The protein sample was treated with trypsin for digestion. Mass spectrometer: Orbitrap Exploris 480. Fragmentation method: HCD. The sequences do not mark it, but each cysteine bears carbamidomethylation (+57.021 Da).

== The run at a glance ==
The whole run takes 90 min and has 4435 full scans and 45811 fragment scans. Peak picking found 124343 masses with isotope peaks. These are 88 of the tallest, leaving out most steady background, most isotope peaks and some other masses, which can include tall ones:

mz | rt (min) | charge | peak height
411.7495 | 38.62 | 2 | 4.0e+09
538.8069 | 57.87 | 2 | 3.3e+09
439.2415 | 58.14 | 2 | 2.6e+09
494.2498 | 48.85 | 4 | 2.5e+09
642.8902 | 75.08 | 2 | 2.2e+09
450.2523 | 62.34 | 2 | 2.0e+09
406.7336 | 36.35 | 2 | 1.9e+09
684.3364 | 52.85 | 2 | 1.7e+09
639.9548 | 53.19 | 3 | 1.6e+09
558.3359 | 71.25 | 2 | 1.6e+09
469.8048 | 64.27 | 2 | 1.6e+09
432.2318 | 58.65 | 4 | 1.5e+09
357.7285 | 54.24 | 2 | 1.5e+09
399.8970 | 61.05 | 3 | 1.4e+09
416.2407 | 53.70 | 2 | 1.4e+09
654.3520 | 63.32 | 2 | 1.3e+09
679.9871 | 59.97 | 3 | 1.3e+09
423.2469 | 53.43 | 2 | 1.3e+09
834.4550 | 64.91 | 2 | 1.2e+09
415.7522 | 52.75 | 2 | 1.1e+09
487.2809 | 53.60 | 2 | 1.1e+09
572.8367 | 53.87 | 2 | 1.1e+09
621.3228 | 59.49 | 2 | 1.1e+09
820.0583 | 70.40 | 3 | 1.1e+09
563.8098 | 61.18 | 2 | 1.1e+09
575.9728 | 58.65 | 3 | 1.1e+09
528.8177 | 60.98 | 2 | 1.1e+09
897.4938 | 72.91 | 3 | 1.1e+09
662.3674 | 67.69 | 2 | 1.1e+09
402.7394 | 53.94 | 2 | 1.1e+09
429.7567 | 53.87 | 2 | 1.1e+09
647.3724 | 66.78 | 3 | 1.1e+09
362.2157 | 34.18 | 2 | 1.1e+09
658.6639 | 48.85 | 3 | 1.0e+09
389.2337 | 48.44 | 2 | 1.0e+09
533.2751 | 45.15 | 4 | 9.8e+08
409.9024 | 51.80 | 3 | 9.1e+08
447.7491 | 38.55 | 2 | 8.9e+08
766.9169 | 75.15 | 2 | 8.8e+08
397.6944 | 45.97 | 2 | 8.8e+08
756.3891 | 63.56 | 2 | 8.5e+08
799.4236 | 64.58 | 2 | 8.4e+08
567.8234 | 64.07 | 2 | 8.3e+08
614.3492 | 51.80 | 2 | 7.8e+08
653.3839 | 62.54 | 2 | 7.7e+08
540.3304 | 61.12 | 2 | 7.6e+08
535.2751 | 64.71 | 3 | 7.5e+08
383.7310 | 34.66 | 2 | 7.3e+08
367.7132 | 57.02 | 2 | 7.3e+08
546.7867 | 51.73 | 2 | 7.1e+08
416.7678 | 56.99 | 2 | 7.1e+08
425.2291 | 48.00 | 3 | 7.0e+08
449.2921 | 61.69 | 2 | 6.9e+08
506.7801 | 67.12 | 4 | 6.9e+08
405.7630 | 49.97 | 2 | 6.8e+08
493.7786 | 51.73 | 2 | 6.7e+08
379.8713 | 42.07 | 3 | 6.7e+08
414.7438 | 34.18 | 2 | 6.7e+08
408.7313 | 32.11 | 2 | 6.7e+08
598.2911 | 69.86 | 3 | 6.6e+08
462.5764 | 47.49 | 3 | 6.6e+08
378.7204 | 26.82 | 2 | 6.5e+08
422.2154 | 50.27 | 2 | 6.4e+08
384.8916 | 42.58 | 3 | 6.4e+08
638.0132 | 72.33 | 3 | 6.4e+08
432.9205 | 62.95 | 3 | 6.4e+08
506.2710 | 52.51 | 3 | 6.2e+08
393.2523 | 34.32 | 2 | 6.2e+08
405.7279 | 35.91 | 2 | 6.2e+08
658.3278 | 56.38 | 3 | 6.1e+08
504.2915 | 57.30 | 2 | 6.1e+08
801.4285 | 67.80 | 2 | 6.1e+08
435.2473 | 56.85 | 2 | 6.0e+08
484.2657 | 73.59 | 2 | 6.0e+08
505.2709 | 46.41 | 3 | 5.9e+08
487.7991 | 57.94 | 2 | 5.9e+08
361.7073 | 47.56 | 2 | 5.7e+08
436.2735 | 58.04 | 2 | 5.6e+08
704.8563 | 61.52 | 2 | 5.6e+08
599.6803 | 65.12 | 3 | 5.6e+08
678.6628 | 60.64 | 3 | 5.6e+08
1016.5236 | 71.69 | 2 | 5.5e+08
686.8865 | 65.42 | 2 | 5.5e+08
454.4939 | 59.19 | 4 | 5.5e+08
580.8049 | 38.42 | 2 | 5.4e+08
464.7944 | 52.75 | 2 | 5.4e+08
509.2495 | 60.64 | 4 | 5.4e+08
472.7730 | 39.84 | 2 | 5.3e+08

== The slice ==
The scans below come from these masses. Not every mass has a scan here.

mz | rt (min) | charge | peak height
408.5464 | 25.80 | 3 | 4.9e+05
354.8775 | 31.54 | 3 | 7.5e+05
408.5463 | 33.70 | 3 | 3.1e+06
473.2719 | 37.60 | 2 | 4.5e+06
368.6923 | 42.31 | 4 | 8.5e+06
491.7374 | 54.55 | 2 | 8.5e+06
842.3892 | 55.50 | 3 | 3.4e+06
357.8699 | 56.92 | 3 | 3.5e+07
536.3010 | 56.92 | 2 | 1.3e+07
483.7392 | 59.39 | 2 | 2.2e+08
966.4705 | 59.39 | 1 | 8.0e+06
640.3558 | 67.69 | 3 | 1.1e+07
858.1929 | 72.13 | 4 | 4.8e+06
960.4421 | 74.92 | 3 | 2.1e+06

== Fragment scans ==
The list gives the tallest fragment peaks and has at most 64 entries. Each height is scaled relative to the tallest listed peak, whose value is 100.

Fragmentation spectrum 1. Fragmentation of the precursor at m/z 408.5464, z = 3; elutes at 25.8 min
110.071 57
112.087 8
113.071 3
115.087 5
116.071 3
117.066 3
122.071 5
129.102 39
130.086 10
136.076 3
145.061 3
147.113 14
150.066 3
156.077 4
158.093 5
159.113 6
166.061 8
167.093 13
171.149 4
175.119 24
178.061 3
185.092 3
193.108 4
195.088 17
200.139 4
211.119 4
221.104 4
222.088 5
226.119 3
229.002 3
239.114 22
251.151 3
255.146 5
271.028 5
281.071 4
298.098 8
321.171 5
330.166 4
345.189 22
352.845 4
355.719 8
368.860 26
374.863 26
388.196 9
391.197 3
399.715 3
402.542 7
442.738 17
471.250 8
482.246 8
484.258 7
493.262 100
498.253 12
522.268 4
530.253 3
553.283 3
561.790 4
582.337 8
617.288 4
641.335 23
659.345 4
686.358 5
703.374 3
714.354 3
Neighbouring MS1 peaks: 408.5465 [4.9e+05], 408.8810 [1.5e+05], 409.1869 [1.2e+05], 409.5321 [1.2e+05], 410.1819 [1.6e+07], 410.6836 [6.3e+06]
Best candidate: THTSRPSNAPR 99%
Explained peaks: y1 at 175.119, y6 at 641.335, y6(2+) at 321.171, y8(2+) at 442.738, y9(2+) at 493.262, y10(2+) at 561.790, y10(3+) at 374.863, b2 at 239.114, y1-NH3 at 158.093, y2-NH3 at 255.146, y9-H2O(2+) at 484.258, y10-NH3(2+) at 553.283, b2-H2O at 221.104, a2 at 211.119, p-H2O(3+) at 402.542, int. PS at 185.092, int. TSR at 345.189, int. HTSR at 482.246, imm. H at 110.071, imm. R-NH3 at 112.087

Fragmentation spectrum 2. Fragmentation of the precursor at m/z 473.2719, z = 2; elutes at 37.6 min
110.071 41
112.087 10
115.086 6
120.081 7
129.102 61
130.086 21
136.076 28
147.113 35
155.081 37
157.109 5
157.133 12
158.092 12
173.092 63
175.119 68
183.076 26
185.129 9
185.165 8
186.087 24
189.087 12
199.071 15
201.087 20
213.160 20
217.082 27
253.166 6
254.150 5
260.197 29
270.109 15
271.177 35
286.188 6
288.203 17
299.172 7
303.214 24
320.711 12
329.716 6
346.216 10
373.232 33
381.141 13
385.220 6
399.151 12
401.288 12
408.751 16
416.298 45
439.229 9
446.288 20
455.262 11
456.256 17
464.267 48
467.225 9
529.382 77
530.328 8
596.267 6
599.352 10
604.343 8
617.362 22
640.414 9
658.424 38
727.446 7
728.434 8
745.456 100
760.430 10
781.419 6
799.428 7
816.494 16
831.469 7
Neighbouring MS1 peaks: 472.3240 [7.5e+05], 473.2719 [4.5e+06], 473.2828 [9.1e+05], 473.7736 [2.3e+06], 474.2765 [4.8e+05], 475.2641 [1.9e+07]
Best candidate: EASELLRK 99%
Explained peaks: y1 at 147.113, y2 at 303.214, y3 at 416.298, y4 at 529.382, y5 at 658.424, y5(2+) at 329.716, y6 at 745.456, y6(2+) at 373.232, y7 at 816.494, y7(2+) at 408.751, b2 at 201.087, b7 at 799.428, y1-H2O at 129.102, y1-NH3 at 130.086, y2-NH3 at 286.188, y5-H2O at 640.414, y5-H2O(2+) at 320.711, y6-H2O at 727.446, y6-NH3 at 728.434, b2-H2O at 183.076, b3-H2O at 270.109, b4-H2O at 399.151, b7-H2O at 781.419, a2 at 173.092, p-H2O(2+) at 464.267, int. SE-CO at 189.087, int. SE-H2O at 199.071, int. SE at 217.082, imm. R-NH3 at 112.087

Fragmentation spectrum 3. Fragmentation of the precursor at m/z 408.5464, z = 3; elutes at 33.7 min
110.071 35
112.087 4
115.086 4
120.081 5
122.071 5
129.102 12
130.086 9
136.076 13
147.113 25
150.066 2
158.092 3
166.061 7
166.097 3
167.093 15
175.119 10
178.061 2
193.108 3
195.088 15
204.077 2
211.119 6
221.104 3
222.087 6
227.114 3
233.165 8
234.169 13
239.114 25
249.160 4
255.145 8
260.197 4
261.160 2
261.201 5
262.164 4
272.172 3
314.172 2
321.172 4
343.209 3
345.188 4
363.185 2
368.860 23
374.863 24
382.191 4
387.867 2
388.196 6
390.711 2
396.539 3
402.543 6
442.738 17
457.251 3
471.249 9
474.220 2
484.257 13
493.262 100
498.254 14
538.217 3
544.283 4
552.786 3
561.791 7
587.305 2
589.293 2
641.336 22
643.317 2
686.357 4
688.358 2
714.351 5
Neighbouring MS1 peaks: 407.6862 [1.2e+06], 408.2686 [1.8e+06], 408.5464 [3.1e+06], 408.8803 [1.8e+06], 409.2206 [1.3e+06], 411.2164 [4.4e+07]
Same precursor as scan 1, but 8 min later. The peaks in common include scan 1's b2, y1, y6, y6(2+), y8(2+), y9(2+), y10(2+) and y10(3+).
Best candidate: THTSRPSNAPR 99%
Explained peaks: y1 at 175.119, y2 at 272.172, y3 at 343.209, y4 at 457.251, y5 at 544.283, y6 at 641.336, y6(2+) at 321.172, y8(2+) at 442.738, y9(2+) at 493.262, y10(2+) at 561.791, y10(3+) at 374.863, b2 at 239.114, y1-NH3 at 158.092, y2-NH3 at 255.145, y7-NH3(2+) at 390.711, y9-H2O(2+) at 484.257, y10-H2O(2+) at 552.786, b2-H2O at 221.104, a2 at 211.119, p-H2O(3+) at 402.543, int. TSR at 345.188, imm. H at 110.071, imm. R-NH3 at 112.087

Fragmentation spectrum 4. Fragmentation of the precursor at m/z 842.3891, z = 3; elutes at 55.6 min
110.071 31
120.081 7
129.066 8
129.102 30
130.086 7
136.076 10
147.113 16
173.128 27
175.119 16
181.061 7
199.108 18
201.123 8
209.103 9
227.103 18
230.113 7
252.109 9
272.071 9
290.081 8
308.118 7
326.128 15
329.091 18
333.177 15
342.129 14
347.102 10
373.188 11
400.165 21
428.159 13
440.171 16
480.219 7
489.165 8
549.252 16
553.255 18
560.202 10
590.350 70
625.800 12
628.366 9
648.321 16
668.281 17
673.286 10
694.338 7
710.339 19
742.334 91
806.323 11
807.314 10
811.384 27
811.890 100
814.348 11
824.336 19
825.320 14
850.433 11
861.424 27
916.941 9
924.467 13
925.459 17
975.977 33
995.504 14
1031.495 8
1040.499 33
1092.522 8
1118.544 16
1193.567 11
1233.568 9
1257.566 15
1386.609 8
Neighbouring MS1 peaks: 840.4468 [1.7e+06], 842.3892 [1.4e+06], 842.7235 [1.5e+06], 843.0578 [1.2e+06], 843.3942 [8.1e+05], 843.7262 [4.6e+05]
Best candidate: ECGVETQVPFQPTSDRPVYCR 99%
Explained peaks: y1 at 175.119, y5 at 694.338, y6 at 850.433, y10(2+) at 625.800, y13(2+) at 811.890, y14(2+) at 861.424, y15(2+) at 925.459, y16(2+) at 975.977, y17(2+) at 1040.499, y19(2+) at 1118.544, b2 at 290.081, b3 at 347.102, y10-NH3 at 1233.568, y15-NH3(2+) at 916.941, y17-H2O(2+) at 1031.495, b2-H2O at 272.071, b3-H2O at 329.091, b4-H2O at 428.159, b11-H2O at 1257.566, int. PFQ at 373.188, imm. F at 120.081, imm. Y at 136.076

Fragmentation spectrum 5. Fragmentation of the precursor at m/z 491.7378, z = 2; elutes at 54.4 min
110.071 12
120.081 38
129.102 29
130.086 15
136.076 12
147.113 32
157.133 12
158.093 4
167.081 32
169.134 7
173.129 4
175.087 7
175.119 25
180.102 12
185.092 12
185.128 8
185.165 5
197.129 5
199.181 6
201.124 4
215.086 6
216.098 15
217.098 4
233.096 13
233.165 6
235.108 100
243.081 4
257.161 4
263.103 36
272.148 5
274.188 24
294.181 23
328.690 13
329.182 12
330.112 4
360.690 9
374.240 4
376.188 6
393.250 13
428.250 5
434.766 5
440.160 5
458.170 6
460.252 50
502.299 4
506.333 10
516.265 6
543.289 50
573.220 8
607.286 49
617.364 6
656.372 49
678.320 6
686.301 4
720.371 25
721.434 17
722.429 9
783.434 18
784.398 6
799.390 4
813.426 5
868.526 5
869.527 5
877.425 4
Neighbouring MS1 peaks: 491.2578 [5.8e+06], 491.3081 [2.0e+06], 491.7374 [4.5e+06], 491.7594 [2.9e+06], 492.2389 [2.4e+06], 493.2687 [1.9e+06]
Best candidate: DFLM[Oxidation]GEVR 99%
Explained peaks: y1 at 175.119, y2 at 274.188, y4 at 460.252, y5 at 607.286, y6 at 720.371, y6(2+) at 360.690, b2 at 263.103, b3 at 376.188, y1-NH3 at 158.093, y2-NH3 at 257.161, y5-CH4SO at 543.289, y6-CH4SO at 656.372, y6-CH4SO(2+) at 328.690, a2 at 235.108, imm. F at 120.081

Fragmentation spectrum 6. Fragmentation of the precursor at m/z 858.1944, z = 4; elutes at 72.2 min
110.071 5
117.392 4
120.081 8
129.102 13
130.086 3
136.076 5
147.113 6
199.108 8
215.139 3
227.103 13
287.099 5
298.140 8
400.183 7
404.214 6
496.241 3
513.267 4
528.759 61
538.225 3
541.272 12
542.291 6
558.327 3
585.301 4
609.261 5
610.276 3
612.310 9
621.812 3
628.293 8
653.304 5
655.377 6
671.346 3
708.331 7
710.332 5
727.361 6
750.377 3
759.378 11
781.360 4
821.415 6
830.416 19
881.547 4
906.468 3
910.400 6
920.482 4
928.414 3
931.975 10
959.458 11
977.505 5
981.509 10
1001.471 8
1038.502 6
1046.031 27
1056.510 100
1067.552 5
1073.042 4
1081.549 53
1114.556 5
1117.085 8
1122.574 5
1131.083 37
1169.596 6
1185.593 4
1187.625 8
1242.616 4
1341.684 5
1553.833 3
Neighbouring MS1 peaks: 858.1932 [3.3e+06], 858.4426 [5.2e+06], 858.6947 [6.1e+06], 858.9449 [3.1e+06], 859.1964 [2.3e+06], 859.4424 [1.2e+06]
Best candidate: KLANDIGCELAGVLVGHDVEAVIPEAFAHGAEK 99%
Explained peaks: y1 at 147.113, y4 at 404.214, y5 at 541.272, y6 at 612.310, y7 at 759.378, y8 at 830.416, y9 at 959.458, y10 at 1056.510, y10(2+) at 528.759, y11 at 1169.596, y11(2+) at 585.301, b5 at 542.291, b6 at 655.377, b9 at 1001.471, b10 at 1114.556, b11 at 1185.593, b12 at 1242.616, b12(2+) at 621.812, b13 at 1341.684, b13(2+) at 671.346, b15 at 1553.833, b18(2+) at 931.975, b19(2+) at 981.509, b20(2+) at 1046.031, b21(2+) at 1081.549, b22(2+) at 1131.083, b23(2+) at 1187.625, y1-H2O at 129.102, y1-NH3 at 130.086, y10-H2O at 1038.502, b21-NH3(2+) at 1073.042, b22-NH3(2+) at 1122.574, int. PE-CO at 199.108, int. PE at 227.103, int. PEA at 298.140, int. NDIG at 400.183, int. PEAFAH at 653.304, imm. H at 110.071, imm. F at 120.081

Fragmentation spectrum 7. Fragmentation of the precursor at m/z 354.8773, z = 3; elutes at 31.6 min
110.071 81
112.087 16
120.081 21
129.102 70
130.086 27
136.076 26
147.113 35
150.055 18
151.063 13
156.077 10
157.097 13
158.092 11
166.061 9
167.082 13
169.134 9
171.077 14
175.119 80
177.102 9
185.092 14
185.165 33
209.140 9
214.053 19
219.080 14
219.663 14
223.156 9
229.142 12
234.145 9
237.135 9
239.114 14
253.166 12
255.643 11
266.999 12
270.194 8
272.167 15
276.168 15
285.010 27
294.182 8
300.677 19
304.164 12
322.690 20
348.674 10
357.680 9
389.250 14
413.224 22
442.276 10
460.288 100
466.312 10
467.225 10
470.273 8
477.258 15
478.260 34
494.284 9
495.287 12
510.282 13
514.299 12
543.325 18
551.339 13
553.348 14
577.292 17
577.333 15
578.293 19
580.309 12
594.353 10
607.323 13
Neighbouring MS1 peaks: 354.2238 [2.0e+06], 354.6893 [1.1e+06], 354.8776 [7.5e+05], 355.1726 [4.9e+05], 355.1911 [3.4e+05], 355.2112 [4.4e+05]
Best candidate: LRPVSPHTR 99%
Explained peaks: y1 at 175.119, y2 at 276.168, y3 at 413.224, y4 at 510.282, y4(2+) at 255.643, b2 at 270.194, b4 at 466.312, b5 at 553.348, y1-NH3 at 158.092, b2-NH3 at 253.166, imm. H at 110.071, imm. R-NH3 at 112.087

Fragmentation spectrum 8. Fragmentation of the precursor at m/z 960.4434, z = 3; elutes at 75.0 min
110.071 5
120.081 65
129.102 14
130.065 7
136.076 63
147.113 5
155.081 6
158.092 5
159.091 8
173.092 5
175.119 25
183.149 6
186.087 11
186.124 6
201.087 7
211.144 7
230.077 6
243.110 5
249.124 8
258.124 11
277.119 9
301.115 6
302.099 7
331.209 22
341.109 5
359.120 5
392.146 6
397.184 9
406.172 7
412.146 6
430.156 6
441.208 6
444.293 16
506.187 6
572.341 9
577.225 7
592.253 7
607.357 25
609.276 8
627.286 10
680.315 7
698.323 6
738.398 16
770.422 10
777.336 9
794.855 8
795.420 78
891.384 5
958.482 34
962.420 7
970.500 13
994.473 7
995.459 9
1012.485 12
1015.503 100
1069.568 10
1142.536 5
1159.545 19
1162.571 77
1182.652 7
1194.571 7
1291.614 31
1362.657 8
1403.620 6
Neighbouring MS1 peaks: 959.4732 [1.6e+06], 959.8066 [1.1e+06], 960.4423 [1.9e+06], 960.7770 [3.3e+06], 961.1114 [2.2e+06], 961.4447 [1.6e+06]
Best candidate: GQGPTWANSLFEDNAEFGYGMYLGVR 99%
Explained peaks: y1 at 175.119, y3 at 331.209, y4 at 444.293, y5 at 607.357, y6 at 738.398, y7 at 795.420, y8 at 958.482, y9 at 1015.503, y10 at 1162.571, y11 at 1291.614, y12 at 1362.657, b2 at 186.087, b3 at 243.110, b5 at 441.208, b6 at 627.286, b7 at 698.323, b10 at 1012.485, b11 at 1159.545, b13 at 1403.620, b6-H2O at 609.276, b7-H2O at 680.315, b10-H2O at 994.473, b10-NH3 at 995.459, b11-NH3 at 1142.536, a2 at 158.092, int. GP at 155.081, int. AE-CO at 173.092, int. AE at 201.087, int. DN at 230.077, int. FE-CO at 249.124, int. WA at 258.124, int. FE at 277.119, int. DNA at 301.115, int. EDN-H2O at 341.109, int. EDN at 359.120, int. FED at 392.146, int. EDNA at 430.156, int. FEDN at 506.187, imm. F at 120.081, imm. Y at 136.076, imm. W at 159.091

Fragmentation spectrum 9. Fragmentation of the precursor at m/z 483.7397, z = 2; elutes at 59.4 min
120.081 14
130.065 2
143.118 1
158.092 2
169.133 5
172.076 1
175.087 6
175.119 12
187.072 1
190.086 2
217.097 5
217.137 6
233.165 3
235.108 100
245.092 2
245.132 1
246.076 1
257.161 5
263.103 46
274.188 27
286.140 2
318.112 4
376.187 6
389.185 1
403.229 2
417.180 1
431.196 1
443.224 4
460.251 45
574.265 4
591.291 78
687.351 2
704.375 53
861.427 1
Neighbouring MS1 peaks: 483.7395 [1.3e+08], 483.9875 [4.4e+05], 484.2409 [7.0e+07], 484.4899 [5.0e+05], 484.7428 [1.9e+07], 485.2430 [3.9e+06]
Relative to scan 5, the neutral mass is about 16.00 Da lighter. Recurring here: that scan's b2, b3, y1, y2 and y4. Moved by the same mass: scan 5's y5 to 591.291, y6 to 704.375.
Best candidate: DFLMGEVR 99%
Explained peaks: y1 at 175.119, y2 at 274.188, y3 at 403.229, y4 at 460.251, y5 at 591.291, y6 at 704.375, b2 at 263.103, b3 at 376.187, y1-NH3 at 158.092, y2-NH3 at 257.161, y4-NH3 at 443.224, y5-NH3 at 574.265, y6-NH3 at 687.351, b2-H2O at 245.092, a2 at 235.108, int. GE at 187.072, int. LM-CO at 217.137, int. LM at 245.132, int. GEV at 286.140, int. MGE at 318.112, int. MGEV at 417.180, int. LMGE at 431.196, imm. F at 120.081

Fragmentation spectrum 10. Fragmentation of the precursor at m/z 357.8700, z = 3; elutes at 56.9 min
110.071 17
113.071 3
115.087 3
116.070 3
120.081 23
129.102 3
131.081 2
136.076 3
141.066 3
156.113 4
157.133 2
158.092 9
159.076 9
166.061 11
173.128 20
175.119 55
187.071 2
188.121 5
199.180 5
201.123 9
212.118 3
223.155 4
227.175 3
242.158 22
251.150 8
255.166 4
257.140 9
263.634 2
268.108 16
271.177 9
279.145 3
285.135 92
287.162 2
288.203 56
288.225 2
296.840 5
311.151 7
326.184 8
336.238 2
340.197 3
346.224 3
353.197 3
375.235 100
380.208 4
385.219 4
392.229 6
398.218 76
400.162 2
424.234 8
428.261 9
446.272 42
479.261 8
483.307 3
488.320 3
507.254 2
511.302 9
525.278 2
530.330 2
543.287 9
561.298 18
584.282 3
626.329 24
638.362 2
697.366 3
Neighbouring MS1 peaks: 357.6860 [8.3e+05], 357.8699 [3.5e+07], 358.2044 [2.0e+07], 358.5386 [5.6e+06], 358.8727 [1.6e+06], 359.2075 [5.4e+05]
Best candidate: FHLLDASIR 99%
Explained peaks: y1 at 175.119, y2 at 288.203, y3 at 375.235, y3(2+) at 188.121, y4 at 446.272, y5 at 561.298, b2 at 285.135, b3 at 398.218, b4 at 511.302, b5 at 626.329, b6 at 697.366, y1-NH3 at 158.092, y2-NH3 at 271.177, y4-H2O at 428.261, y5-H2O at 543.287, b3-H2O at 380.208, a2 at 257.140, a4 at 483.307, int. AS-CO at 131.081, int. AS-H2O at 141.066, int. AS at 159.076, int. SI-CO at 173.128, int. DA at 187.071, int. LL-CO at 199.180, int. SI at 201.123, int. HL-CO at 223.155, int. LL at 227.175, int. HL at 251.150, int. HLLD at 479.261, imm. H at 110.071, imm. F at 120.081

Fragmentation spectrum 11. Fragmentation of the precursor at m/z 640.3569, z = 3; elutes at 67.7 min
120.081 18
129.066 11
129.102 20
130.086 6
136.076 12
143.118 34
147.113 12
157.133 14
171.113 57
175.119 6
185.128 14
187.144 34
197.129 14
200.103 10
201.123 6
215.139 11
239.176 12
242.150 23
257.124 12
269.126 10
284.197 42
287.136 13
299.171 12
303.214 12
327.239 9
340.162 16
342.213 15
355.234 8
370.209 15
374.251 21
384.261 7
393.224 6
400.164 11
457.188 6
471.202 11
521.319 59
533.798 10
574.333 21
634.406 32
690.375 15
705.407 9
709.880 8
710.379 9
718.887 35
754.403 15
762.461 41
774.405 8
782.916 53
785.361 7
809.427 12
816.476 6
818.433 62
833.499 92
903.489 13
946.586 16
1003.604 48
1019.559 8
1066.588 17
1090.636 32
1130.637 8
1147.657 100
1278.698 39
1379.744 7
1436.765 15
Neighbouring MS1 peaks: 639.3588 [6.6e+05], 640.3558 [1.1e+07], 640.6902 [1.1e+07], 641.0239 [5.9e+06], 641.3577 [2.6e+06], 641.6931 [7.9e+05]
Best candidate: IGIAGAGTMGSGIAQIFARK 99%
Explained peaks: y1 at 147.113, y2 at 303.214, y3 at 374.251, y4 at 521.319, y5 at 634.406, y6 at 762.461, y7 at 833.499, y8 at 946.586, y9 at 1003.604, y10 at 1090.636, y11 at 1147.657, y11(2+) at 574.333, y12 at 1278.698, y13 at 1379.744, y13(2+) at 690.375, y14 at 1436.765, y14(2+) at 718.887, y15(2+) at 754.403, y16(2+) at 782.916, y17(2+) at 818.433, y19(2+) at 903.489, b2 at 171.113, b3 at 284.197, b4 at 355.234, y1-H2O at 129.102, y1-NH3 at 130.086, y7-NH3 at 816.476, y11-NH3 at 1130.637, y14-H2O(2+) at 709.880, y14-NH3(2+) at 710.379, y16-NH3(2+) at 774.405, y17-H2O(2+) at 809.427, a2 at 143.118, a4 at 327.239, int. AG at 129.066, int. IA-CO at 157.133, int. IA at 185.128, int. AQ at 200.103, int. QI at 242.150, int. AGAG at 257.124, int. GAGT at 287.136, int. GIAG at 299.171, int. GIAQ at 370.209, imm. F at 120.081

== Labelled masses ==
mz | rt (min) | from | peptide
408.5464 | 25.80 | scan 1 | THTSRPSNAPR
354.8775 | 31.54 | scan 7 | LRPVSPHTR
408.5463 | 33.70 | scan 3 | THTSRPSNAPR
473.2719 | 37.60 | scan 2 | EASELLRK
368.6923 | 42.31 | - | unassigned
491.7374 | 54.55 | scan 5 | DFLM[Oxidation]GEVR
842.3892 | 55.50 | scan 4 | ECGVETQVPFQPTSDRPVYCR
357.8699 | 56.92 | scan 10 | FHLLDASIR
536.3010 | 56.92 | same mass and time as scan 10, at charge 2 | FHLLDASIR
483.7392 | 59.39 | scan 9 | DFLMGEVR
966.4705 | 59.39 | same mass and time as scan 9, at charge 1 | DFLMGEVR
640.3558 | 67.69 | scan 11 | IGIAGAGTMGSGIAQIFARK
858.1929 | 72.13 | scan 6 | KLANDIGCELAGVLVGHDVEAVIPEAFAHGAEK
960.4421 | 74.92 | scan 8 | GQGPTWANSLFEDNAEFGYGMYLGVR